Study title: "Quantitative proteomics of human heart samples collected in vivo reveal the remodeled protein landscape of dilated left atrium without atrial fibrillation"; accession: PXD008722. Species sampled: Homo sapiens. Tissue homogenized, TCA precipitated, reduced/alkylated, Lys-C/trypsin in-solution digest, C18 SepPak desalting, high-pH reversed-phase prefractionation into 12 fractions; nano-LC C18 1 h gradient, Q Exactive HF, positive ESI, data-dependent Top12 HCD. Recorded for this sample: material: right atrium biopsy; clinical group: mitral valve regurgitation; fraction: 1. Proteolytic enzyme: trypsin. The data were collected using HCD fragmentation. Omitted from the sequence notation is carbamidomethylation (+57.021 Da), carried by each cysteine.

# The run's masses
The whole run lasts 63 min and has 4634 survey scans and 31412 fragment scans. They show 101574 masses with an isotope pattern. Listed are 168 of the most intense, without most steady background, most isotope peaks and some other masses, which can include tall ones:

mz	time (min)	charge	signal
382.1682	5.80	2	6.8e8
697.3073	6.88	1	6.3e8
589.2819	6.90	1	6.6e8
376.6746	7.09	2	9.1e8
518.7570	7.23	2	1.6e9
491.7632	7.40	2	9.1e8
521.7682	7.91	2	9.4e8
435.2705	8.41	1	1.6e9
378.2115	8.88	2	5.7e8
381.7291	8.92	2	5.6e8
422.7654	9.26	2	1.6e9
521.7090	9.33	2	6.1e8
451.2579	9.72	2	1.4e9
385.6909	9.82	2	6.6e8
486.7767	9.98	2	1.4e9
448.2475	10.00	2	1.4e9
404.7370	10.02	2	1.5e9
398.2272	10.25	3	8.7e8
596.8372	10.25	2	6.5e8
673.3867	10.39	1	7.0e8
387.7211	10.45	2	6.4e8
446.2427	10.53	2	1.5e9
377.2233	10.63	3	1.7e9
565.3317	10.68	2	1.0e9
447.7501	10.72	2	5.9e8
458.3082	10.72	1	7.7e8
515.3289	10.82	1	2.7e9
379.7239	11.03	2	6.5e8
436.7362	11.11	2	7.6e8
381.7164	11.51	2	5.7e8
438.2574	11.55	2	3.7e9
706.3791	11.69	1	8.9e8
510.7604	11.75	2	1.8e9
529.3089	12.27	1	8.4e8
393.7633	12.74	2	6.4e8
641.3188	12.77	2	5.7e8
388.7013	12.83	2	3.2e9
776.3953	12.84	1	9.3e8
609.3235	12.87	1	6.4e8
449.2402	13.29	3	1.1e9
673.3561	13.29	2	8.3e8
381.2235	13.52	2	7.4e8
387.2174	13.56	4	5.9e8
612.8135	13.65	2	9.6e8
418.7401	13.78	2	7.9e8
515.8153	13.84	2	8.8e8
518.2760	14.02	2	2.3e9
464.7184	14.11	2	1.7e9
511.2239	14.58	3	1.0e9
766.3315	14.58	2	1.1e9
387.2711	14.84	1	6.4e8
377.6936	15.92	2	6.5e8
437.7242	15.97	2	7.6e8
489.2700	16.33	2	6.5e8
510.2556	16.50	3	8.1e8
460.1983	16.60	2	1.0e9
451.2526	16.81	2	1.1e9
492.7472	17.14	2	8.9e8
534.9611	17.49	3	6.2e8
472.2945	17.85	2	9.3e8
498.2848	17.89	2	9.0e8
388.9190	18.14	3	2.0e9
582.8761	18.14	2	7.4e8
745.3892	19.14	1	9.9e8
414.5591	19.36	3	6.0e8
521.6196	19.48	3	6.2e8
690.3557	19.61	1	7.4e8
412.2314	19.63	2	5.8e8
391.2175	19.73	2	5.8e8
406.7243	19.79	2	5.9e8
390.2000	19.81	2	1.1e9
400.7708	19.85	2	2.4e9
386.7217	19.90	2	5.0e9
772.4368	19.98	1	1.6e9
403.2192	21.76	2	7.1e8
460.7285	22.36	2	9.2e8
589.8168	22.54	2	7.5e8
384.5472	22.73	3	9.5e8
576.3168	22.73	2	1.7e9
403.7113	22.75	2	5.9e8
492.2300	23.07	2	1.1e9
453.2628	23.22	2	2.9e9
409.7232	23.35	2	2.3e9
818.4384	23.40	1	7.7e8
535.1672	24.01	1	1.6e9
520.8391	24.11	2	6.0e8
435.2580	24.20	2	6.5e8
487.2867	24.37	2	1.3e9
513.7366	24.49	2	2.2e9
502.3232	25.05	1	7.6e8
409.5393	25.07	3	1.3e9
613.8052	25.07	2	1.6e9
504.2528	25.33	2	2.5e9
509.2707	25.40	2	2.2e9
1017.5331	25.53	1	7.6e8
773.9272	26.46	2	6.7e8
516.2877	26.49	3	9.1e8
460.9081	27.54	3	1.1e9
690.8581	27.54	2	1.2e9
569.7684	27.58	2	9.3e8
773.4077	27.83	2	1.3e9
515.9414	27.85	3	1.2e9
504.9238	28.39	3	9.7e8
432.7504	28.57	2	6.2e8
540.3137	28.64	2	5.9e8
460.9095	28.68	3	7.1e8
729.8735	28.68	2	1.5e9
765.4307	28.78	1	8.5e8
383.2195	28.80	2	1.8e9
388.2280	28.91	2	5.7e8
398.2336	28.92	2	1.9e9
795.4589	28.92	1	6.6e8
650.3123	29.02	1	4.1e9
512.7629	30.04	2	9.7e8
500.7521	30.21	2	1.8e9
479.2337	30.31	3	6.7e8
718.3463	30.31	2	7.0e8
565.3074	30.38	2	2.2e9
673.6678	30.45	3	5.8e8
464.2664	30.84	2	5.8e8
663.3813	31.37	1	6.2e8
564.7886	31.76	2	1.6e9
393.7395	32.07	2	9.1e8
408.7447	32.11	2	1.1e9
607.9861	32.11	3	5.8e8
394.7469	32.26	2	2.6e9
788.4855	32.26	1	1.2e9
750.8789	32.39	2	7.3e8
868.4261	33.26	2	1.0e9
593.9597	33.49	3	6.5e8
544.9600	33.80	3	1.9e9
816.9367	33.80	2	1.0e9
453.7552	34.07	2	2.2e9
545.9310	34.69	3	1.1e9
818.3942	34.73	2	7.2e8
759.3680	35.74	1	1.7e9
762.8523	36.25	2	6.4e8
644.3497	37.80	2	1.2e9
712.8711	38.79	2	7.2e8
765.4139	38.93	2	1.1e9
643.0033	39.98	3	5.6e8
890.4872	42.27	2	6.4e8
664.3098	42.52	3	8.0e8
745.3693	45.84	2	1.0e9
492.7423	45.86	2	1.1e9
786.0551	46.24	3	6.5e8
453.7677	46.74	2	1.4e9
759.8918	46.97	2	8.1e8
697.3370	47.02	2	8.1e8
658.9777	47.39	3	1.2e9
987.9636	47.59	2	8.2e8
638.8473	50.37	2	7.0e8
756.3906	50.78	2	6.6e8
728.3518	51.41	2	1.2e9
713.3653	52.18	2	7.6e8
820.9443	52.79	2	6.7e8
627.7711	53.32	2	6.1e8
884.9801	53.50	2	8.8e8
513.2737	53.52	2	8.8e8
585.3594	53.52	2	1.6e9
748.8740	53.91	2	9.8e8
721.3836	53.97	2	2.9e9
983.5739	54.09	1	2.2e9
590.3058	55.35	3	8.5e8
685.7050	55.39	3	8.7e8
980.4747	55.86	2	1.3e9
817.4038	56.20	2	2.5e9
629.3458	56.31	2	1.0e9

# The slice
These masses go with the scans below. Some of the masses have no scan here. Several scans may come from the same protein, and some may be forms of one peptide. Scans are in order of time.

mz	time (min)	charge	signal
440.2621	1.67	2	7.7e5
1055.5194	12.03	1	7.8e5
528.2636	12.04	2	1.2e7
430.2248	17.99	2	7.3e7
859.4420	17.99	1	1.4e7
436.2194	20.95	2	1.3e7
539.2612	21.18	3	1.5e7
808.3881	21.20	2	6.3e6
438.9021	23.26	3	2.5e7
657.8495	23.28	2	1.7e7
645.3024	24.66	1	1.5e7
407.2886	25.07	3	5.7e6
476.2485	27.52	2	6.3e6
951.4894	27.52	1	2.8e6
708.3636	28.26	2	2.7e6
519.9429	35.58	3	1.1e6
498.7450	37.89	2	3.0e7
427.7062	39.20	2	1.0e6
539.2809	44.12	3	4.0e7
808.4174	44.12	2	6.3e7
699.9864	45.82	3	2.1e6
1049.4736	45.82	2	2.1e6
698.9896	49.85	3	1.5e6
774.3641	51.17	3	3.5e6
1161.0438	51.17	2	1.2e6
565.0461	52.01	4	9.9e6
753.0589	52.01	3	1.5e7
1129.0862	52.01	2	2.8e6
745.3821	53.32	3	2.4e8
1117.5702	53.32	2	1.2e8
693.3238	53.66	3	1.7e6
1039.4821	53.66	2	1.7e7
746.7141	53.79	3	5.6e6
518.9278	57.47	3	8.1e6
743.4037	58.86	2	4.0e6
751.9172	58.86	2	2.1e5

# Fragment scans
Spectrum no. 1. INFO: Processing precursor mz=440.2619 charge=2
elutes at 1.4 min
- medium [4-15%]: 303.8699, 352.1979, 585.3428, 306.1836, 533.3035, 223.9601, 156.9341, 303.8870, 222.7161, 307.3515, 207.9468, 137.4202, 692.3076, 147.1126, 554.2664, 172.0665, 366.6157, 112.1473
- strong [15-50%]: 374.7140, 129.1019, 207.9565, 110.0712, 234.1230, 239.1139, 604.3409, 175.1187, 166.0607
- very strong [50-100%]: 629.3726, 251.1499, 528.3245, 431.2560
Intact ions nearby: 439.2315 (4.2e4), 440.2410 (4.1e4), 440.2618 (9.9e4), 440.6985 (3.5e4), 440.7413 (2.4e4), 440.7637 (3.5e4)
Assignments:
110.0712 imm. H
175.1187 y1
239.1139 int. HT
251.1499 b2
306.1836 y5-H2O^2
352.1979 b3
374.7140 y6-H2O^2
431.2560 parent-H2O^2
528.3245 y4
629.3726 y5
Possible identities: {"LHTPQKR": "more likely than not"}
Source protein: Palmdelphin (PALMD, Q9NP74), if the peptide is right

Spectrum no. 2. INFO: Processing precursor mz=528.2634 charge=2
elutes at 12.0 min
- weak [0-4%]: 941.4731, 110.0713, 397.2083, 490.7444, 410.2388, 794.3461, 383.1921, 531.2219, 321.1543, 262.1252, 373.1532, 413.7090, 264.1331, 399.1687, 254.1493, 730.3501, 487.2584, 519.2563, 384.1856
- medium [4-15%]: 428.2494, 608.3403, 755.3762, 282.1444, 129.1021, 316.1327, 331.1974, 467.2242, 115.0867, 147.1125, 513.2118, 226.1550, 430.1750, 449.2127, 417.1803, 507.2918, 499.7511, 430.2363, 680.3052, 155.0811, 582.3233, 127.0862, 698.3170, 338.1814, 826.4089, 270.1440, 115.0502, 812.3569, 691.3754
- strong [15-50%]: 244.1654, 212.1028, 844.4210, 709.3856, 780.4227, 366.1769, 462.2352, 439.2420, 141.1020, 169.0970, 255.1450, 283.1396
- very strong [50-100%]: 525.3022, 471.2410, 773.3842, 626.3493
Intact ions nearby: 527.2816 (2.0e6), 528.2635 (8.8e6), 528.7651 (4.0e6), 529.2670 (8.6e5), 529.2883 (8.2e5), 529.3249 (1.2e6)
Assignments:
115.0502 b2
127.0862 int. GP-CO
129.1021 y1-H2O
141.1020 int. PA-CO
147.1125 y1
155.0811 int. GP
169.0970 int. PA
212.1028 b3
226.1550 y2-H2O
244.1654 y2
254.1493 y5-H2O^2
255.1450 a4
264.1331 int. PPS-H2O
282.1444 int. PPS
283.1396 b4
316.1327 int. PAM(+15.99)
331.1974 y3
366.1769 b5-CH4SO
373.1532 int. GPAM(+15.99)
383.1921 int. TPPS
410.2388 y4-H2O
413.7090 y8-H2O^2
417.1803 int. PAM(+15.99)T
428.2494 y4
430.1750 b5
439.2420 y9-CH4SO^2
462.2352 y9-H2O^2
467.2242 b6-CH4SO
471.2410 y9^2
490.7444 y10-H2O^2
499.7511 y10^2
507.2918 y5-H2O
513.2118 b6-H2O
519.2563 parent-H2O^2
525.3022 y5
531.2219 b6
608.3403 y6-H2O
626.3493 y6
709.3856 y7-CH4SO
755.3762 y7-H2O
773.3842 y7
780.4227 y8-CH4SO
794.3461 b9-H2O
812.3569 b9
826.4089 y8-H2O
844.4210 y8
941.4731 y9
Possible identities: {"GGPAM(+15.99)TPPSPK": "almost certain"}
Source protein: Nascent polypeptide-associated complex subunit alpha, muscle-specific form (NACA, E9PAV3)

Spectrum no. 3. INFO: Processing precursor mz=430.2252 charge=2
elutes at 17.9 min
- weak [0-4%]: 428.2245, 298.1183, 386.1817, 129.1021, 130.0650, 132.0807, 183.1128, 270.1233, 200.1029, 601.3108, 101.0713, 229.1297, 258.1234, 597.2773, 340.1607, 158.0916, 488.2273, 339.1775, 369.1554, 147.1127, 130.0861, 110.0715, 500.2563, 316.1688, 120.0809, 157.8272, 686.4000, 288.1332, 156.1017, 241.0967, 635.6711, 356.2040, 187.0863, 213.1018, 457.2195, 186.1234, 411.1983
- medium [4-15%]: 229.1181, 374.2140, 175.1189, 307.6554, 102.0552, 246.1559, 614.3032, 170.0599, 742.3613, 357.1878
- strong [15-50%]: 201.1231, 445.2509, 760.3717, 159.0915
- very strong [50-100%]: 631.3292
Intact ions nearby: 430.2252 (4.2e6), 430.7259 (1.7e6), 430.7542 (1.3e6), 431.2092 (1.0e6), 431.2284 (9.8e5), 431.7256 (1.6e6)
Assignments:
101.0713 imm. Q
102.0552 imm. E
158.0916 y1-NH3
159.0915 imm. W
175.1189 y1
200.1029 int. AQ
201.1231 a2
229.1181 b2
229.1297 y2-NH3
246.1559 y2
258.1234 int. WA
307.6554 y5-NH3^2
316.1688 y5^2
356.2040 y3-H2O
357.1878 y3-NH3
374.2140 y3
386.1817 int. WAQ
428.2245 y4-NH3
445.2509 y4
457.2195 int. WAQA
631.3292 y5
742.3613 y6-H2O
760.3717 y6
Possible identities: {"VEWAQAR": "almost certain"}
Source protein: Carnitine O-palmitoyltransferase 1, muscle isoform (CPT1B, Q92523)

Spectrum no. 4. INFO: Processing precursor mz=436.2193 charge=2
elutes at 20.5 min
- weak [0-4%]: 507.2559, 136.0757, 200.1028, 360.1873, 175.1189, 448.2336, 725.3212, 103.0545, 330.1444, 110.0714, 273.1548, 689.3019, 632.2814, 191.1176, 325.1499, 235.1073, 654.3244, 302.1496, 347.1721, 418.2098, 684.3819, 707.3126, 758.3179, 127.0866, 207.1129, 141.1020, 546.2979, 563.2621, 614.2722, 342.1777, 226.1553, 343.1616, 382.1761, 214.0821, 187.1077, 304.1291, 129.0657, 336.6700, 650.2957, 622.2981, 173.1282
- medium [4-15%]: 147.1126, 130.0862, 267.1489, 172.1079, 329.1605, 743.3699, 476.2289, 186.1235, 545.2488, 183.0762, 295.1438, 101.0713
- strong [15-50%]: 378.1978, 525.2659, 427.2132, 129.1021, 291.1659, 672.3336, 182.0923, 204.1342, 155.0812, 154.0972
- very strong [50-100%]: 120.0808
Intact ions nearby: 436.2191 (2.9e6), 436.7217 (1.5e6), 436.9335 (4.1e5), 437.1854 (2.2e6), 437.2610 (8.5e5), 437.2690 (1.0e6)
Assignments:
101.0713 a1
120.0808 imm. F
129.1021 y1-H2O
130.0862 y1-NH3
147.1126 y1
172.1079 a2
182.0923 b2-H2O
183.0762 b2-NH3
186.1235 y2-H2O
187.1077 y2-NH3
200.1028 b2
204.1342 y2
207.1129 int. FS-CO
235.1073 int. FS
267.1489 int. FF-CO
273.1548 y3-H2O
291.1659 y3
295.1438 int. FF
329.1605 b3-H2O
330.1444 b3-NH3
336.6700 y6^2
347.1721 b3
360.1873 y4-H2O
378.1978 y4
382.1761 int. FFS
427.2132 parent-H2O^2
476.2289 b4-H2O
507.2559 y5-H2O
525.2659 y5
563.2621 b5-H2O
650.2957 b6-H2O
654.3244 y6-H2O
672.3336 y6
707.3126 b7-H2O
725.3212 b7
743.3699 y7
Possible identities: {"QAFFSSGK": "almost certain"}
Source protein: Carnitine O-palmitoyltransferase 1, muscle isoform (CPT1B, Q92523)

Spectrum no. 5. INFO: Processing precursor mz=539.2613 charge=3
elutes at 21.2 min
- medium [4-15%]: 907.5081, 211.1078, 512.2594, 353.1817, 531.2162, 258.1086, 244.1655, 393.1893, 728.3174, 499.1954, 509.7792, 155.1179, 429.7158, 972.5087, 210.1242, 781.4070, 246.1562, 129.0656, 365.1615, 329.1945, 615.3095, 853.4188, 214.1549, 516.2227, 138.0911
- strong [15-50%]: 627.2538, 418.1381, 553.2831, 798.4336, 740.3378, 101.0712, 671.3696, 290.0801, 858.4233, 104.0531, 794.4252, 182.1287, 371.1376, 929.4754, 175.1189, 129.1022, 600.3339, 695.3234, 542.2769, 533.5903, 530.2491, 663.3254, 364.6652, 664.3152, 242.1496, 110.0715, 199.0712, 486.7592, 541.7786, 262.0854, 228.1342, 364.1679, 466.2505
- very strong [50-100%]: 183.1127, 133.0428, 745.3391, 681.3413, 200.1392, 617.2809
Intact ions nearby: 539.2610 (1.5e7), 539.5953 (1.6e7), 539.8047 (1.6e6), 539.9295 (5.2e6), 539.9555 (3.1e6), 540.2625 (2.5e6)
Assignments:
101.0712 a1
104.0531 imm. M
110.0715 imm. H
133.0428 imm. C(cam)
175.1189 y1
200.1392 a2
210.1242 b2-H2O
211.1078 b2-NH3
214.1549 int. QL-CO
228.1342 b2
242.1496 int. QL
246.1562 y2
258.1086 int. EQ
262.0854 int. CE-CO
290.0801 int. CE
329.1945 y3-CH4SO
364.1679 y6-H2O^2
371.1376 b3-NH3
393.1893 y3
418.1381 int. CEQ
429.7158 y7^2
466.2505 y4-CH4SO
499.1954 b4-H2O
530.2491 y4
541.7786 y9-NH3^2
542.2769 y9-NH3^2 M+1
553.2831 y5-CH4SO
617.2809 y5
627.2538 b5-H2O
681.3413 y6-CH4SO
728.3174 y6-NH3
740.3378 b6-H2O
745.3391 y6
794.4252 y7-CH4SO
853.4188 b7-H2O
858.4233 y7
907.5081 y8-CH4SO
Possible identities: {"QVCEQLIQSHM(+15.99)AR": "almost certain"}
Source protein: Collagen alpha-1(XIV) chain (COL14A1, Q05707)

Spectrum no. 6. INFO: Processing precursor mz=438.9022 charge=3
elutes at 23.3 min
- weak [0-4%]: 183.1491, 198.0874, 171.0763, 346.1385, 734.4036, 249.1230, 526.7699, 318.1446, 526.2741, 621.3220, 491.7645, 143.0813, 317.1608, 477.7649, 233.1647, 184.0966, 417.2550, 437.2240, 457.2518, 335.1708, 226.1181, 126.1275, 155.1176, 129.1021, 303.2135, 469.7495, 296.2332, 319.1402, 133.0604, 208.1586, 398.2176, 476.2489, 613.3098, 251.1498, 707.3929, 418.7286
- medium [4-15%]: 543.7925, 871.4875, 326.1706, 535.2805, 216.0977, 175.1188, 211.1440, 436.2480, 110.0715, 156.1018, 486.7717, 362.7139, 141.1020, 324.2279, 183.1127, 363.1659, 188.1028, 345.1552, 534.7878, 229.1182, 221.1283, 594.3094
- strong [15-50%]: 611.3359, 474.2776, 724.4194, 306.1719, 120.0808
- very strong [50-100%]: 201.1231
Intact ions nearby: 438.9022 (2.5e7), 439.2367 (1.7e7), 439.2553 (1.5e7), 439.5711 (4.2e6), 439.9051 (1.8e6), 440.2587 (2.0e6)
Assignments:
110.0715 imm. H
120.0808 imm. F
175.1188 y1
188.1028 int. NT-CO
198.0874 int. NT-H2O
201.1231 a2
216.0977 int. NT
221.1283 int. TF-CO
229.1182 b2
249.1230 int. TF
251.1498 int. IH
303.2135 y2
306.1719 y5^2
345.1552 int. NTF-H2O
362.7139 y6^2
363.1659 int. NTF
398.2176 int. FIH
417.2550 y3
436.2480 y7^2
437.2240 int. HGNK
457.2518 y4-NH3
474.2776 y4
476.2489 int. INTF
477.7649 y8-H2O^2
486.7717 y8^2
534.7878 y9-H2O^2
535.2805 y9-NH3^2
543.7925 y9^2
594.3094 y5-NH3
611.3359 y5
707.3929 y6-NH3
724.4194 y6
871.4875 y7
Possible identities: {"DINTFIHGNKR": "almost certain"}
Source protein: Angiogenin (ANG, P03950)

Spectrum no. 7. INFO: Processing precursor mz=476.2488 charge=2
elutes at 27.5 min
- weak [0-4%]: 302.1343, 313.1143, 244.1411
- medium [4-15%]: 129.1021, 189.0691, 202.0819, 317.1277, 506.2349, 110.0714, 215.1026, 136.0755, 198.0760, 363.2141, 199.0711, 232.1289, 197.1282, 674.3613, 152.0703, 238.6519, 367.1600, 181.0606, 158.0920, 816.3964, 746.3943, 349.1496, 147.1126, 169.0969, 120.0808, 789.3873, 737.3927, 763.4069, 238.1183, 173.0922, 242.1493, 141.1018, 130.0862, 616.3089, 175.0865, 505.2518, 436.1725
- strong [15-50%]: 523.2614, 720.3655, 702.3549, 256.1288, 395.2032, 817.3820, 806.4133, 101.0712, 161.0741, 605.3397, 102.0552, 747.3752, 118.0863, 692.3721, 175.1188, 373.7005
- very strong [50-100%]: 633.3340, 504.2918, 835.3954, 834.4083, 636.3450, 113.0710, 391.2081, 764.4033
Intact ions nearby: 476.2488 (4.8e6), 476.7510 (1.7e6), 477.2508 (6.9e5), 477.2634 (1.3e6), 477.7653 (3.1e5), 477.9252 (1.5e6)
Assignments:
102.0552 imm. E
118.0863 y1
120.0808 imm. F
215.1026 y2-NH3
232.1289 y2
244.1411 b2
302.1343 y3-NH3
363.2141 a3
391.2081 b3
504.2918 b4
605.3397 a5
616.3089 b5-NH3
633.3340 b5
692.3721 a6
702.3549 b6-H2O
720.3655 b6
806.4133 a7
816.3964 b7-H2O
817.3820 b7-NH3
834.4083 b7
Possible identities: {"RSFIESNV": "almost certain"}
Source protein: Protein TANC1 (TANC1, Q9C0D5)

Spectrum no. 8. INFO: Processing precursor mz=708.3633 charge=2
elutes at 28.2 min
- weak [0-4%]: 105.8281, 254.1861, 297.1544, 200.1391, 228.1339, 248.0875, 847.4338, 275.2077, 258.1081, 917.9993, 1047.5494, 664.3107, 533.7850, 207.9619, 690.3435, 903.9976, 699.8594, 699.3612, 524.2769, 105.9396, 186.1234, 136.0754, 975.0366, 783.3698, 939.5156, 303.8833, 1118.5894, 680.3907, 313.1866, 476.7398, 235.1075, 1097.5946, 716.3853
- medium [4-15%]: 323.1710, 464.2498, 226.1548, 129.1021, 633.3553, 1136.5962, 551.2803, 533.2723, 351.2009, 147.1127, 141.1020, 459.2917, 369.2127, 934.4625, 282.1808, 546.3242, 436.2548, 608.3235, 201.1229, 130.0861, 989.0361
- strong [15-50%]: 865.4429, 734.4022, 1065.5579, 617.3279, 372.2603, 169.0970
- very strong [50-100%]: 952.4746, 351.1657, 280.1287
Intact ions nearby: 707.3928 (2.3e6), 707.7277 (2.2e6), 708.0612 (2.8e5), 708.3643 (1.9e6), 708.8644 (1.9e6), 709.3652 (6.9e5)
Assignments:
129.1021 y1-H2O
130.0861 y1-NH3
141.1020 int. AP-CO
147.1127 y1
169.0970 int. AP
201.1229 int. LS
226.1548 int. PK
275.2077 y2
280.1287 b3
282.1808 int. PAL
313.1866 int. SPK
323.1710 a4
351.1657 b4
369.2127 int. PALS
372.2603 y3
436.2548 a5
459.2917 y4
464.2498 b5
476.7398 y9^2
524.2769 y10-H2O^2
533.2723 b6-H2O
546.3242 y5
551.2803 b6
608.3235 y12-H2O^2
617.3279 y12^2
633.3553 y6
664.3107 b7-H2O
699.3612 parent-H2O^2
699.8594 parent-H2O^2 M+1
716.3853 y7-H2O
734.4022 y7
783.3698 b8
847.4338 y8-H2O
865.4429 y8
934.4625 y9-H2O
952.4746 y9
1047.5494 y10-H2O
1065.5579 y10
1118.5894 y11-H2O
1136.5962 y11
Possible identities: {"(-17.03)-QAPALSMTSSSPKK": "almost certain"}
Source protein: Nascent polypeptide-associated complex subunit alpha, muscle-specific form (NACA, E9PAV3)

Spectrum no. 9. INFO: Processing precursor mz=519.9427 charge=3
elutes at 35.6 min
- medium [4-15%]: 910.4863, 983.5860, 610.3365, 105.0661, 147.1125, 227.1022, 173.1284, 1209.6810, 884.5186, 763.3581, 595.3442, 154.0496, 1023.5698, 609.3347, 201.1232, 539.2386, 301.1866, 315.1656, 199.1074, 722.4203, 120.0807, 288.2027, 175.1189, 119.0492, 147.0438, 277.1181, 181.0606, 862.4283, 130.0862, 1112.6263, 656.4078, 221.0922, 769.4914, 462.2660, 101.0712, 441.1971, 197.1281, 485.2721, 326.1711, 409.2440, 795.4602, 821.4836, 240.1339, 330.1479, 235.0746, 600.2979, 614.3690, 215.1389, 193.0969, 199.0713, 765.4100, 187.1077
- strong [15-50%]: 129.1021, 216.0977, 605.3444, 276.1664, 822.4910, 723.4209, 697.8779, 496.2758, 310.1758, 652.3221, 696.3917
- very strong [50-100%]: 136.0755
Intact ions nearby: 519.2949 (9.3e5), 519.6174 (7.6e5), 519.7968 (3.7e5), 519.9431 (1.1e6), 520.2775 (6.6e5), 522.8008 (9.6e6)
Assignments:
129.1021 y1-H2O
130.0862 y1-NH3
136.0755 imm. Y
147.1125 y1
193.0969 a2
221.0922 b2
310.1758 y2
409.2440 y3
496.2758 y4
595.3442 y5
696.3917 y6
697.8779 y13^2
763.3581 b7
795.4602 y7
862.4283 b8
910.4863 y8
1023.5698 y9
Possible identities: {"YGGEKIDVTVSVYK": "almost certain"}
Source protein: Myomesin-2 (MYOM2, P54296)
Probably mixed in: SQVLFSVTR/2 at m/z 518.79, with y1 175.1189, b2 216.0977, y2 276.1664, b3 315.1656, y4 462.2660, y5 609.3347, y6 722.4203, y7 821.4836

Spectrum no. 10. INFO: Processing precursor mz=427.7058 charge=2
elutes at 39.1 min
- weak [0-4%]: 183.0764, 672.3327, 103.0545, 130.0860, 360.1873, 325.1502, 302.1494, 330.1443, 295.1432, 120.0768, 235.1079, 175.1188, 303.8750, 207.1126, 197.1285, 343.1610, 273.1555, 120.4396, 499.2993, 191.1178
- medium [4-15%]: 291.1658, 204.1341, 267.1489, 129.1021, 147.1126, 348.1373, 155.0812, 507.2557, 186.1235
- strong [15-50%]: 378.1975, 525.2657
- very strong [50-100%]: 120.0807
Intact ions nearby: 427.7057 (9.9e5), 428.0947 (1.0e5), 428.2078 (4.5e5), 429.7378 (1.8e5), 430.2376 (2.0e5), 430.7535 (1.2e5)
Against scan 4, the neutral mass is about 17.03 Da lighter. The peaks in common include that scan's y1, y2, y3, y4, y5 and y6. Moved by the same mass: scan 4's b2 to 183.0764, b3 to 330.1443.
Assignments:
120.0807 imm. F
129.1021 y1-H2O
130.0860 y1-NH3
147.1126 y1
155.0812 a2
183.0764 b2
186.1235 y2-H2O
204.1341 y2
207.1126 int. FS-CO
235.1079 int. FS
267.1489 int. FF-CO
273.1555 y3-H2O
291.1658 y3
295.1432 int. FF
302.1494 a3
330.1443 b3
360.1873 y4-H2O
378.1975 y4
507.2557 y5-H2O
525.2657 y5
672.3327 y6
Possible identities: {"(-17.03)-QAFFSSGK": "almost certain"}
Source protein: Carnitine O-palmitoyltransferase 1, muscle isoform (CPT1B, Q92523)

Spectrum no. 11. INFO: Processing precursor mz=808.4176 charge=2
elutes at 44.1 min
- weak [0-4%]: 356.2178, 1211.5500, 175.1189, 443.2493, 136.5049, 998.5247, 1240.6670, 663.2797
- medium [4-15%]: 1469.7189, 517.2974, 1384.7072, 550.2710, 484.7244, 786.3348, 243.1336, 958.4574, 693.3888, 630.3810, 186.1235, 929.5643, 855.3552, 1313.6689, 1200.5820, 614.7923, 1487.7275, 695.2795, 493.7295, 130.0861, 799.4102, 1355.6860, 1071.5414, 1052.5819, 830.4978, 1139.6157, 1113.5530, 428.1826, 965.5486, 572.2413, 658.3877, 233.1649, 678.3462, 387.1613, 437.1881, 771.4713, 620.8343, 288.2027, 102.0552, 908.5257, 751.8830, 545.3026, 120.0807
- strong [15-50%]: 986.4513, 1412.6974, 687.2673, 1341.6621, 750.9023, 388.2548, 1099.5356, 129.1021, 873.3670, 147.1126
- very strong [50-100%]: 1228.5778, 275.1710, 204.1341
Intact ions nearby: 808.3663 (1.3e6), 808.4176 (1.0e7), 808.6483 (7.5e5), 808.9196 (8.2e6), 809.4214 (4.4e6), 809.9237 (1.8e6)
Assignments:
102.0552 imm. E
129.1021 y1-H2O
130.0861 y1-NH3
147.1126 y1
186.1235 y2-H2O
204.1341 y2
243.1336 int. LE
275.1710 y3
356.2178 int. ILE
387.1613 b3
388.2548 y4
428.1826 b8-H2O^2
437.1881 b8^2
443.2493 int. SILE
484.7244 b9-H2O^2
493.7295 b9^2
517.2974 y5
550.2710 b10^2
572.2413 b5
614.7923 b11^2
630.3810 y6
687.2673 b6
693.3888 y13^2
750.9023 y14^2
786.3348 b7
799.4102 parent-H2O^2
830.4978 y8
855.3552 b8-H2O
873.3670 b8
929.5643 y9
958.4574 a9
986.4513 b9
1071.5414 a10
1099.5356 b10
1200.5820 a11
1211.5500 b11-NH3
1228.5778 b11
1313.6689 a12
1341.6621 b12
1384.7072 a13
1412.6974 b13
1469.7189 b14
Possible identities: {"DDRGQDVSILEIAGK": "almost certain"}
Source protein: Myomesin-2 (MYOM2, P54296)

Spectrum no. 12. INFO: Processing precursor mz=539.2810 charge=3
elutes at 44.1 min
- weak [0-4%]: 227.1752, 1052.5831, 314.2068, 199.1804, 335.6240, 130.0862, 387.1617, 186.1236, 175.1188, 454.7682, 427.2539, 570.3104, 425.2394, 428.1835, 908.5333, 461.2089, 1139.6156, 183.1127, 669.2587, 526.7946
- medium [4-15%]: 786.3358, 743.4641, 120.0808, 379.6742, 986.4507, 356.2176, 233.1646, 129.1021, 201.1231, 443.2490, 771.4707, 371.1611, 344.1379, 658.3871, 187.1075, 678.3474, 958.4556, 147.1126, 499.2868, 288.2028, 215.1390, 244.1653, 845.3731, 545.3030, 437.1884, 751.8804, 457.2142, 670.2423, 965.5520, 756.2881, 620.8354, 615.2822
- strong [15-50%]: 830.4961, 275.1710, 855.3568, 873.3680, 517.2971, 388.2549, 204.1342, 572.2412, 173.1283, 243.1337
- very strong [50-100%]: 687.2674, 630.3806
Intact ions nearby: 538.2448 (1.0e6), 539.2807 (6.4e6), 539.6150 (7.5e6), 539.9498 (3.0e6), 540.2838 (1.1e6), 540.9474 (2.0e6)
Same neutral mass as scan 11, at another charge and at about the same time. Recurring here: that scan's b9, y1, y2, y3, y4, y5, y6 and y8.
Assignments:
129.1021 y1-H2O
130.0862 y1-NH3
147.1126 y1
173.1283 int. SI-CO
183.1127 int. SI-H2O
186.1236 y2-H2O
187.1075 y2-NH3
199.1804 int. IL-CO
201.1231 int. SI
204.1342 y2
215.1390 int. LE-CO
227.1752 int. IL
243.1337 int. LE
275.1710 y3
314.2068 int. SIL
335.6240 b6-NH3^2
344.1379 b6^2
356.2176 int. ILE
387.1617 b3
388.2549 y4
427.2539 int. LEIA
428.1835 b8-H2O^2
437.1884 b8^2
443.2490 int. SILE
457.2142 int. DRGQ
499.2868 y5-H2O
517.2971 y5
572.2412 b5
630.3806 y6
669.2587 b6-H2O
670.2423 b6-NH3
687.2674 b6
743.4641 y7
786.3358 b7
830.4961 y8
845.3731 a8
855.3568 b8-H2O
873.3680 b8
958.4556 a9
986.4507 b9
Possible identities: {"DDRGQDVSILEIAGK": "almost certain"}
Source protein: Myomesin-2 (MYOM2, P54296)

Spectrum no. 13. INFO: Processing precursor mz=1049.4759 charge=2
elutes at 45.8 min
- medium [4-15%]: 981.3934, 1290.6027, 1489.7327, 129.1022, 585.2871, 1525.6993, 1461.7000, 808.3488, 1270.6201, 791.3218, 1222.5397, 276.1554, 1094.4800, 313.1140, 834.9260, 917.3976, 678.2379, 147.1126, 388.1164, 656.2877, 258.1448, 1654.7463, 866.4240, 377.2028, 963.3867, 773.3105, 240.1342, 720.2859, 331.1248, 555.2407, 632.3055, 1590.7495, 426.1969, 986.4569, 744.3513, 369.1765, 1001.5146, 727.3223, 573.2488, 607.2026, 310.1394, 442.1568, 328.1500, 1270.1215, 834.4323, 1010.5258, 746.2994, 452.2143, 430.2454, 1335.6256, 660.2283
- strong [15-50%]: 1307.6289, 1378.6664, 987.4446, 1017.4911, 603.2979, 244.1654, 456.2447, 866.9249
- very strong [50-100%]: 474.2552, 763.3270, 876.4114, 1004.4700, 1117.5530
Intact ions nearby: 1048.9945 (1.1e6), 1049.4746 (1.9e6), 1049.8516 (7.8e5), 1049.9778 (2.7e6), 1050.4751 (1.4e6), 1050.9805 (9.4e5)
Assignments:
129.1022 y1-H2O
147.1126 y1
258.1448 y2-H2O
276.1554 y2
310.1394 int. EPT-H2O
328.1500 int. EPT
331.1248 int. GGSE
377.2028 y3
426.1969 b5-H2O
456.2447 y4-H2O
474.2552 y4
555.2407 b6-H2O
573.2488 b6
585.2871 y5-H2O
603.2979 y5
656.2877 b7-CH4SO
720.2859 b7
727.3223 b8-CH4SO
746.2994 y6-NH3
763.3270 y6
773.3105 b8-H2O
791.3218 b8
876.4114 y7
917.3976 b9-CH4SO
963.3867 b9-H2O
981.3934 b9
986.4569 y8-H2O
987.4446 y8-NH3
1004.4700 y8
1094.4800 b10
1117.5530 y9
1222.5397 b11
1290.6027 y10-NH3
1307.6289 y10
1335.6256 b12
1378.6664 y11
1461.7000 y12-CH4SO
1525.6993 y12
1590.7495 y13-CH4SO
1654.7463 y13
Possible identities: {"IGGSEEM(+15.99)AW(+3.99)LQICEPTEK": "highly likely"}
Source protein: Myomesin-2 (MYOM2, P54296)

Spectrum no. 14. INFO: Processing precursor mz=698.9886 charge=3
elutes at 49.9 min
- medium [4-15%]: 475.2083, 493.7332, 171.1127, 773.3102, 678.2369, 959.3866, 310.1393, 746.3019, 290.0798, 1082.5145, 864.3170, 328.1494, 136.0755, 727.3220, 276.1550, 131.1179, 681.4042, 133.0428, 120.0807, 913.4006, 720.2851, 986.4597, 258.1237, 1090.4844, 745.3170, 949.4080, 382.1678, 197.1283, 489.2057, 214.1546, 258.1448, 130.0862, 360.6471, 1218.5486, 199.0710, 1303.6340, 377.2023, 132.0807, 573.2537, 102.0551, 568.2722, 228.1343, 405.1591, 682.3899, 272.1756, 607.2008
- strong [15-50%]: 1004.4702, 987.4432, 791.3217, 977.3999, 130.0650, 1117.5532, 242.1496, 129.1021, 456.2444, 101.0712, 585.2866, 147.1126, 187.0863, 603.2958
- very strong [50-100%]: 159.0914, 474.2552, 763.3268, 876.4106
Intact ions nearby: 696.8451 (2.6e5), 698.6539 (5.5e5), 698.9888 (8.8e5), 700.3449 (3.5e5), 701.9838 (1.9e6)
Assignments:
101.0712 imm. Q
102.0551 imm. E
129.1021 y1-H2O
130.0862 y1-NH3
133.0428 imm. C(cam)
147.1126 y1
159.0914 imm. W
171.1127 b2
214.1546 int. LQ-CO
228.1343 b3
242.1496 int. LQ
258.1237 int. AW
258.1448 y2-H2O
276.1550 y2
290.0798 int. CE
310.1393 int. EPT-H2O
328.1494 int. EPT
377.2023 y3
382.1678 y6^2
405.1591 int. M(+15.99)AW
456.2444 y4-H2O
474.2552 y4
493.7332 y8-H2O^2
573.2537 b6
585.2866 y5-H2O
603.2958 y5
720.2851 b7
727.3220 b8-CH4SO
745.3170 y6-H2O
746.3019 y6-NH3
763.3268 y6
773.3102 b8-H2O
791.3217 b8
876.4106 y7
913.4006 b9-CH4SO
949.4080 a9
959.3866 b9-H2O
977.3999 b9
986.4597 y8-H2O
987.4432 y8-NH3
1004.4702 y8
1090.4844 b10
1117.5532 y9
1218.5486 b11
1303.6340 y10
Possible identities: {"IGGSEEM(+15.99)AWLQICEPTEK selected as M+1": "almost certain"}
Source protein: Myomesin-2 (MYOM2, P54296)

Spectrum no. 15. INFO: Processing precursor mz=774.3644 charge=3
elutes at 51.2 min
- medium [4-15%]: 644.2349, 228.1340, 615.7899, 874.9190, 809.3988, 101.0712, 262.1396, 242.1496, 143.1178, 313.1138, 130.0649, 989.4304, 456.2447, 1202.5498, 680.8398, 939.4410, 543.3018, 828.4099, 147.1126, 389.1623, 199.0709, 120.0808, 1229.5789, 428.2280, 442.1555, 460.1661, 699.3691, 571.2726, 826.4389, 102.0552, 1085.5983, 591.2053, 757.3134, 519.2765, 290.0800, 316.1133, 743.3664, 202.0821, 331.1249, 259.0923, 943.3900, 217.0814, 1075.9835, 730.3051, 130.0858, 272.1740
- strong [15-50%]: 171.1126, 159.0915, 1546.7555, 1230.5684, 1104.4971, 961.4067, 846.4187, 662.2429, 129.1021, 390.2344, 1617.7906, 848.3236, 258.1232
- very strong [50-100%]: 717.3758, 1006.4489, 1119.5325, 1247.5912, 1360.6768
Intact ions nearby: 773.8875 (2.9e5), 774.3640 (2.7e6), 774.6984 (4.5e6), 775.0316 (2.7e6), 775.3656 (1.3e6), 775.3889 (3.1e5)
Assignments:
101.0712 imm. Q
102.0552 imm. E
129.1021 y1-H2O
130.0858 y1-NH3
143.1178 a2
147.1126 y1
159.0915 imm. W
171.1126 b2
199.0709 int. SE-H2O
202.0821 int. GGS
217.0814 int. SE
228.1340 b3
242.1496 int. LQ
258.1232 int. AW
259.0923 int. EE
262.1396 y2
290.0800 int. CE
331.1249 int. GGSE
389.1623 int. MAW
390.2344 y3
428.2280 int. WLQ
456.2447 int. PTEK
519.2765 y4
571.2726 int. PTEKD
615.7899 y10-NH3^2
680.8398 y11^2
699.3691 y6-H2O
717.3758 y6
757.3134 b8-H2O
809.3988 y13^2
828.4099 y7-H2O
846.4187 y7
874.9190 y14^2
939.4410 y15^2
943.3900 b9-H2O
961.4067 b9
989.4304 y8-NH3
1006.4489 y8
1075.9835 y18^2
1104.4971 y19^2
1119.5325 y9
1202.5498 b11
1229.5789 y10-H2O
1230.5684 y10-NH3
1247.5912 y10
1360.6768 y11
1546.7555 y12
1617.7906 y13
Possible identities: {"IGGSEEMAWLQICEPTEKDK": "almost certain"}
Source protein: Myomesin-2 (MYOM2, P54296)

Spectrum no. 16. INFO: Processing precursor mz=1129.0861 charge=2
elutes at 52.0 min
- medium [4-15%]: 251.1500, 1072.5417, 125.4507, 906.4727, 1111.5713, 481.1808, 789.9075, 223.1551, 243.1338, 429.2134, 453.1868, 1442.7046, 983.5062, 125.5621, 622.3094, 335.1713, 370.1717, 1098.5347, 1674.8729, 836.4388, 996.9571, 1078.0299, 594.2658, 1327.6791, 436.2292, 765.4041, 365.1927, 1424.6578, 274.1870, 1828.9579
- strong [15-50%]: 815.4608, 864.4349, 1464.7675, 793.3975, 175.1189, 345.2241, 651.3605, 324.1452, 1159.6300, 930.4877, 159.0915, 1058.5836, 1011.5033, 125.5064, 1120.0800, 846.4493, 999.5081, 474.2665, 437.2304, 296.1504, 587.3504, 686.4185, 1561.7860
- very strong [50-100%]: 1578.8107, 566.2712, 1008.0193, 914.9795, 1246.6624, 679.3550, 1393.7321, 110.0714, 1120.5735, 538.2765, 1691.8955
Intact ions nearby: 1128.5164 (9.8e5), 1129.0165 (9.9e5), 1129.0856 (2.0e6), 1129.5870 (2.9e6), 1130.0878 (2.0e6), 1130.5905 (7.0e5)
Assignments:
110.0714 imm. H
159.0915 imm. W
175.1189 y1
223.1551 int. HL-CO
243.1338 b2
251.1500 int. HL
274.1870 y2
296.1504 int. WH-CO
324.1452 int. WH
345.2241 y3
365.1927 int. HLN
429.2134 b3
436.2292 int. HLNA
437.2304 int. WHL
453.1868 int. EWH
474.2665 y4
538.2765 a4
566.2712 b4
587.3504 y5
651.3605 a5
679.3550 b5
686.4185 y6
765.4041 a6
789.9075 y14^2
793.3975 b6
815.4608 y7
836.4388 a7
846.4493 y15^2
864.4349 b7
906.4727 y16-NH3^2
914.9795 y16^2
930.4877 y8
983.5062 a8
999.5081 y17-NH3^2
1008.0193 y17^2
1011.5033 b8
1058.5836 y9
1072.5417 y18^2
1098.5347 b9
1120.0800 parent-H2O^2
1120.5735 parent-NH3^2
1159.6300 y10
1246.6624 y11
1327.6791 b11
1393.7321 y12
1442.7046 b12
1464.7675 y13
1561.7860 y14-NH3
1578.8107 y14
1674.8729 y15-NH3
1691.8955 y15
1828.9579 y16
Possible identities: {"IEWHLNAFSTKDEVIEAVR": "almost certain"}
Source protein: Collagen alpha-1(XIV) chain (COL14A1, Q05707)

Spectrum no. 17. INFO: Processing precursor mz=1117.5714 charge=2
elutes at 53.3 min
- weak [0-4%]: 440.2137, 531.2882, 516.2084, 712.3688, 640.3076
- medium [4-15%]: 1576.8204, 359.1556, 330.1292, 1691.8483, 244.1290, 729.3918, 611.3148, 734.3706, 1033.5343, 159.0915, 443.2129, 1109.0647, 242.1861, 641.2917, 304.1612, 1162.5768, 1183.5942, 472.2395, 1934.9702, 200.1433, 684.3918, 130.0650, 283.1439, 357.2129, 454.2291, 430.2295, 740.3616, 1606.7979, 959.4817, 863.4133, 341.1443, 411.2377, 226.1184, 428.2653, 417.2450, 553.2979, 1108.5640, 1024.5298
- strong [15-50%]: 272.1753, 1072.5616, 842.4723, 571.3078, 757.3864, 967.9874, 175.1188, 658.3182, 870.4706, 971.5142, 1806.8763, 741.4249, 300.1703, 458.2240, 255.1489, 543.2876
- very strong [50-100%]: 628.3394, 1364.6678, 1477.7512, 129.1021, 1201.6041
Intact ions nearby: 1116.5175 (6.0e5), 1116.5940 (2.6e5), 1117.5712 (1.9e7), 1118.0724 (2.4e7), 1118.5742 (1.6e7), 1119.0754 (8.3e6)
Assignments:
159.0915 imm. W
175.1188 y1
242.1861 int. LK
244.1290 int. KD
272.1753 a2
300.1703 b2
304.1612 y2
330.1292 int. DDV
357.2129 int. LKD
359.1556 int. KDD
411.2377 b3-NH3
417.2450 y3
428.2653 b3
443.2129 int. DDVL
454.2291 int. PNLE
458.2240 int. KDDV
472.2395 int. LKDD
531.2882 y4
543.2876 b4
611.3148 y5-NH3
628.3394 y5
640.3076 b5-H2O
641.2917 b5-NH3
658.3182 b5
729.3918 a6
740.3616 b6-NH3
741.4249 y6
757.3864 b6
842.4723 y7
870.4706 b7
959.4817 y16-NH3^2
967.9874 y16^2
971.5142 y8
1024.5298 y17^2
1033.5343 b8
1072.5616 y9
1108.5640 parent-H2O^2
1109.0647 parent-NH3^2
1162.5768 b9
1183.5942 y10-H2O
1201.6041 y10
1364.6678 y11
1477.7512 y12
1576.8204 y13
1606.7979 b13
1691.8483 y14
1806.8763 y15
1934.9702 y16
Possible identities: {"WLKDDVLYETETLPNLER": "almost certain"}
Source protein: Myomesin-2 (MYOM2, P54296)

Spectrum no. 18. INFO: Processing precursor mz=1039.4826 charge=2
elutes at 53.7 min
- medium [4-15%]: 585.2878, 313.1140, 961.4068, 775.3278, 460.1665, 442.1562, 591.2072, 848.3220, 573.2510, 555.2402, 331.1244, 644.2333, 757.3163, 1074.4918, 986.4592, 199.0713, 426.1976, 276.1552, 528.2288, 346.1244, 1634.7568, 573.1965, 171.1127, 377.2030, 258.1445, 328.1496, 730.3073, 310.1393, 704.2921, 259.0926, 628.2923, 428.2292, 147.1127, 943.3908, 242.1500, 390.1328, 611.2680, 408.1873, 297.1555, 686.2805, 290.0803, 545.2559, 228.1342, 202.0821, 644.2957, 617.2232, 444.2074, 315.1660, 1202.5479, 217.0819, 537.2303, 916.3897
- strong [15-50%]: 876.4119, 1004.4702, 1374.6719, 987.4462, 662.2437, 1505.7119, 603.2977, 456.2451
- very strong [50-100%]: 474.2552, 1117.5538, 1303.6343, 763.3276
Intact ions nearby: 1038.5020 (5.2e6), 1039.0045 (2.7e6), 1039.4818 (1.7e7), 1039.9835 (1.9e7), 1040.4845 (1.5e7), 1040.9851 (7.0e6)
Compared with scan 15, the neutral mass is about 243.12 Da lighter. Shared peaks include that scan's b2, b3, b9, b11 and y1. Shifted by that mass: scan 15's y4 to 276.1552 (y2 here), y6 to 474.2552 (y4 here), y7 to 603.2977 (y5 here), y8 to 763.3276 (y6 here), y9 to 876.4119 (y7 here).
Assignments:
147.1127 y1
171.1127 b2
199.0713 int. SE-H2O
202.0821 int. GGS
217.0819 int. SE
228.1342 b3
242.1500 int. LQ
258.1445 y2-H2O
259.0926 int. EE
276.1552 y2
290.0803 int. CE
297.1555 b4-H2O
310.1393 int. EPT-H2O
315.1660 b4
328.1496 int. EPT
331.1244 int. GGSE
346.1244 int. SEE
377.2030 y3
390.1328 int. EEM
426.1976 b5-H2O
428.2292 int. WLQ
444.2074 b5
456.2451 y4-H2O
474.2552 y4
545.2559 a6
555.2402 b6-H2O
573.2510 b6
585.2878 y5-H2O
603.2977 y5
686.2805 b7-H2O
704.2921 b7
757.3163 b8-H2O
763.3276 y6
775.3278 b8
876.4119 y7
943.3908 b9-H2O
961.4068 b9
986.4592 y8-H2O
987.4462 y8-NH3
1004.4702 y8
1074.4918 b10
1117.5538 y9
1202.5479 b11
1303.6343 y10
1374.6719 y11
1505.7119 y12
1634.7568 y13
Possible identities: {"IGGSEEMAWLQICEPTEK": "almost certain"}
Source protein: Myomesin-2 (MYOM2, P54296)

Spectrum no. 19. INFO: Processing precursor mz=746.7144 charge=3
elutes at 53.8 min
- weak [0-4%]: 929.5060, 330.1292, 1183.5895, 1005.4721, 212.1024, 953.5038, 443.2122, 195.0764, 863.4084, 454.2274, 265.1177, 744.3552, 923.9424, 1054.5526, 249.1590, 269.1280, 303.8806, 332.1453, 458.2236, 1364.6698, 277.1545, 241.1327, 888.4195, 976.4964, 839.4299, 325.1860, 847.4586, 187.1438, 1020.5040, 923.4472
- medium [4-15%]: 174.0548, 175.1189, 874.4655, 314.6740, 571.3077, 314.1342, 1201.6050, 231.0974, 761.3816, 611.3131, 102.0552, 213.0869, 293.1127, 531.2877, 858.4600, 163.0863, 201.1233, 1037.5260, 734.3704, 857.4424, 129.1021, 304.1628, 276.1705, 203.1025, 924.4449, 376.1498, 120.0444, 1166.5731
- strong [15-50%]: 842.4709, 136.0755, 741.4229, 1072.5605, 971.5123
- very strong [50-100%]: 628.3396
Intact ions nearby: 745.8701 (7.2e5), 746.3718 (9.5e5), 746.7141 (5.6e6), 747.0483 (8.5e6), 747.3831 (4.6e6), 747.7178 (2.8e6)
Compared with scan 17, this peptide measures about 3.99 Da heavier. Shared peaks include scan 17's y4, y5, y6, y7, y8, y9, y10 and y11. Shifted by that mass: that scan's b2 to 304.1628, b6 to 761.3816, b7 to 874.4655, b8 to 1037.5260, b9 to 1166.5731.
Assignments:
102.0552 imm. E
136.0755 imm. Y
163.0863 a1
175.1189 y1
203.1025 int. ET-CO
212.1024 int. PN
213.0869 int. ET-H2O
231.0974 int. ET
249.1590 int. LY-CO
265.1177 int. YE-CO
276.1705 a2
277.1545 int. LY
293.1127 int. YE
304.1628 b2
314.1342 int. TET-H2O
314.6740 y5^2
325.1860 int. LPN
330.1292 int. DDV
332.1453 int. TET
443.2122 int. DDVL
454.2274 int. PNLE
458.2236 int. KDDV
531.2877 y4
611.3131 y5-NH3
628.3396 y5
741.4229 y6
744.3552 b6-NH3
761.3816 b6
842.4709 y7
857.4424 b7-NH3
874.4655 b7
953.5038 y8-H2O
971.5123 y8
1020.5040 b8-NH3
1037.5260 b8
1054.5526 y9-H2O
1072.5605 y9
1166.5731 b9
1183.5895 y10-H2O
1201.6050 y10
1364.6698 y11
Possible identities: {"W(+3.99)LKDDVLYETETLPNLER": "highly likely"}
Source protein: Myomesin-2 (MYOM2, P54296)

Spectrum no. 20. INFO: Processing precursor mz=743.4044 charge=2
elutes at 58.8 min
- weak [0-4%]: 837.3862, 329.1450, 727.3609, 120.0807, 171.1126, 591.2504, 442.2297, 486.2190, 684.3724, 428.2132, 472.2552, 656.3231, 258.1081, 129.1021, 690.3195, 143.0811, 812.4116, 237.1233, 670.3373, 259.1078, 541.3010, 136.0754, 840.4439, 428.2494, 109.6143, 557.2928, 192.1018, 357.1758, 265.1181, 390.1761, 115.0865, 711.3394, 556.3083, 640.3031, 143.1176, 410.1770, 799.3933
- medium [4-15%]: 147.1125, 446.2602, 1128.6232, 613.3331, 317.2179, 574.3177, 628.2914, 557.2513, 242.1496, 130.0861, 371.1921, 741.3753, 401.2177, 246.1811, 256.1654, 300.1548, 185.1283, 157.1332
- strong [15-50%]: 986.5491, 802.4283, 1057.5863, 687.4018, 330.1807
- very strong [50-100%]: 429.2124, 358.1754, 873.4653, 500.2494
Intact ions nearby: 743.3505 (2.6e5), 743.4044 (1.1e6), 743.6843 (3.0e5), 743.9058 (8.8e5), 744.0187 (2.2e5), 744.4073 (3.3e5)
Assignments:
115.0865 int. AA-CO
120.0807 imm. F
129.1021 y1-H2O
130.0861 y1-NH3
143.0811 int. AA
143.1176 int. VA-CO
147.1125 y1
157.1332 int. AL-CO
171.1126 int. VA
185.1283 int. AL
242.1496 int. LQ
246.1811 y2
256.1654 int. AAL
258.1081 int. QE
259.1078 b2
300.1548 int. LAD
317.2179 y3
329.1450 int. QEA
330.1807 a3
357.1758 int. DLQ
358.1754 b3
371.1921 int. LQE
401.2177 a4
428.2132 int. ADLQ
428.2494 y4-H2O
429.2124 b4
442.2297 int. LQEA
446.2602 y4
472.2552 a5
486.2190 int. DLQE
500.2494 b5
556.3083 y5-H2O
557.2928 y5-NH3
574.3177 y5
613.3331 b6
684.3724 b7
687.4018 y6
799.3933 b8
802.4283 y7
873.4653 y8
986.5491 y9
1057.5863 y10
1128.6232 y11
Possible identities: {"(-17.03)-QFVAALADLQEAVK": "almost certain"}
Source protein: Protein TANC1 (TANC1, Q9C0D5)
Probably mixed in: YTPSGQAGAAASESLFVSNHAY/3 at m/z 743.35, with b2 265.1181, y3 390.1761, y5 591.2504, y6 690.3195, y7 837.3862

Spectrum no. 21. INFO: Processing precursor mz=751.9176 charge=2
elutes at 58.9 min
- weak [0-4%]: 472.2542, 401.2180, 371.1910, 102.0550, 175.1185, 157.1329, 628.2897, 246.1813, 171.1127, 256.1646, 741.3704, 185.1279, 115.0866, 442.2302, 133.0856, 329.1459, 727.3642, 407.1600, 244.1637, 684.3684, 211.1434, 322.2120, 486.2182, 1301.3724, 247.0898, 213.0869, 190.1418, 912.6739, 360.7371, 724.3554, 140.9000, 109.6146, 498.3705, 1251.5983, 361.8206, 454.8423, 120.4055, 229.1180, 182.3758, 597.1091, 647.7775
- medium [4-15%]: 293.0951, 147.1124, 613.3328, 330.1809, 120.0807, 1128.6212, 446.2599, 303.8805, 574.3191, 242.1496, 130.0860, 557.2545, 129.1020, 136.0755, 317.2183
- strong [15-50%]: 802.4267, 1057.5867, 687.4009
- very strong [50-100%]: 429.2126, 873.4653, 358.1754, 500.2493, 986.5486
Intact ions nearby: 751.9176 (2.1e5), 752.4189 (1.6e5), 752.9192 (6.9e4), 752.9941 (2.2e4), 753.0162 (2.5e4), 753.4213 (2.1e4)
Against scan 20, the neutral mass is about 17.03 Da heavier. Shared peaks include scan 20's y3, y4, y5, y6, y7, y8, y9 and y11.
Assignments:
102.0550 imm. E
120.0807 imm. F
129.1020 y1-H2O
130.0860 y1-NH3
147.1124 y1
157.1329 int. AL-CO
171.1127 int. VA
185.1279 int. AL
229.1180 int. DL
242.1496 int. LQ
246.1813 y2
256.1646 int. AAL
317.2183 y3
329.1459 int. QEA
358.1754 b3-NH3
371.1910 int. LQE
429.2126 b4-NH3
442.2302 int. LQEA
446.2599 y4
486.2182 int. DLQE
500.2493 b5-NH3
574.3191 y5
613.3328 b6-NH3
684.3684 b7-NH3
687.4009 y6
802.4267 y7
873.4653 y8
986.5486 y9
1128.6212 y11
Possible identities: {"QFVAALADLQEAVK": "almost certain"}
Source protein: Protein TANC1 (TANC1, Q9C0D5)

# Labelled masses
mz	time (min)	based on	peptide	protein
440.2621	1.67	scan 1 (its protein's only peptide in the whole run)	LHTPQKR (uncertain)	PALMD, if the peptide is right (rests on one peptide)
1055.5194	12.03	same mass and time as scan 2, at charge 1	GGPAM(+15.99)TPPSPK	NACA
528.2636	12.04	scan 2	GGPAM(+15.99)TPPSPK	NACA
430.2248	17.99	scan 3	VEWAQAR	CPT1B
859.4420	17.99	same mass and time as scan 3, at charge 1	VEWAQAR	CPT1B
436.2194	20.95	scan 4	QAFFSSGK	CPT1B
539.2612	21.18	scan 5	QVCEQLIQSHM(+15.99)AR	COL14A1
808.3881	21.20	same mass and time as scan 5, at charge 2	QVCEQLIQSHM(+15.99)AR	COL14A1
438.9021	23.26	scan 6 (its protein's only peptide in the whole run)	DINTFIHGNKR	ANG (rests on one peptide)
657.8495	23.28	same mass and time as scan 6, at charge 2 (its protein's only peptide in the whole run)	DINTFIHGNKR	ANG (rests on one peptide)
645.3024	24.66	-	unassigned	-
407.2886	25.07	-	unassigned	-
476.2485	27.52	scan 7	RSFIESNV	TANC1
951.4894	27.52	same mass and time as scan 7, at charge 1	RSFIESNV	TANC1
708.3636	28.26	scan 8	(-17.03)-QAPALSMTSSSPKK	NACA
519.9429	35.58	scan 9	YGGEKIDVTVSVYK	MYOM2
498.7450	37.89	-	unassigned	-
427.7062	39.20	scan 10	(-17.03)-QAFFSSGK	CPT1B
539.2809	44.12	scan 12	DDRGQDVSILEIAGK	MYOM2
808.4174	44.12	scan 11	DDRGQDVSILEIAGK	MYOM2
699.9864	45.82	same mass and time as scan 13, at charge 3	IGGSEEM(+15.99)AW(+3.99)LQICEPTEK	MYOM2
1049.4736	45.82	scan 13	IGGSEEM(+15.99)AW(+3.99)LQICEPTEK	MYOM2
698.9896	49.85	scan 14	IGGSEEM(+15.99)AWLQICEPTEK selected as M+1	MYOM2
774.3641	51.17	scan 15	IGGSEEMAWLQICEPTEKDK	MYOM2
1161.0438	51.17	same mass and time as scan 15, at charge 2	IGGSEEMAWLQICEPTEKDK	MYOM2
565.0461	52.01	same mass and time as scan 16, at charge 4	IEWHLNAFSTKDEVIEAVR	COL14A1
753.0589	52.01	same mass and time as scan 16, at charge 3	IEWHLNAFSTKDEVIEAVR	COL14A1
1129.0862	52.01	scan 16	IEWHLNAFSTKDEVIEAVR	COL14A1
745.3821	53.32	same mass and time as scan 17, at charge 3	WLKDDVLYETETLPNLER	MYOM2
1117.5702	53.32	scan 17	WLKDDVLYETETLPNLER	MYOM2
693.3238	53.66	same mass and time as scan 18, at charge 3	IGGSEEMAWLQICEPTEK	MYOM2
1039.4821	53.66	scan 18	IGGSEEMAWLQICEPTEK	MYOM2
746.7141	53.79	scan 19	W(+3.99)LKDDVLYETETLPNLER	MYOM2
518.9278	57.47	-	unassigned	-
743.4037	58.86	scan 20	(-17.03)-QFVAALADLQEAVK	TANC1
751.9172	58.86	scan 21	QFVAALADLQEAVK	TANC1

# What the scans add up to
- Scans 2 and 8: 2 peptides of Nascent polypeptide-associated complex subunit alpha, muscle-specific form (NACA, E9PAV3). These scans cover residues 907-920 and 1380-1390 of its 2078 residues.
- Scans 3, 4 and 10: 2 peptides of Carnitine O-palmitoyltransferase 1, muscle isoform (CPT1B, Q92523). These scans cover residues 390-404 of its 772 residues.
- Scans 5 and 16: 2 peptides of Collagen alpha-1(XIV) chain (COL14A1, Q05707). These scans cover residues 208-226 and 1622-1634 of its 1796 residues.
- Scans 7, 20 and 21: 2 peptides of Protein TANC1 (TANC1, Q9C0D5). These scans cover residues 1385-1398 and 1854-1861 of its 1861 residues.
- Scans 9, 11, 12, 13, 14, 15, 17, 18 and 19: 5 peptides of Myomesin-2 (MYOM2, P54296). These scans cover residues 1163-1180, 1204-1218, 1279-1298 and 1424-1437 of its 1465 residues.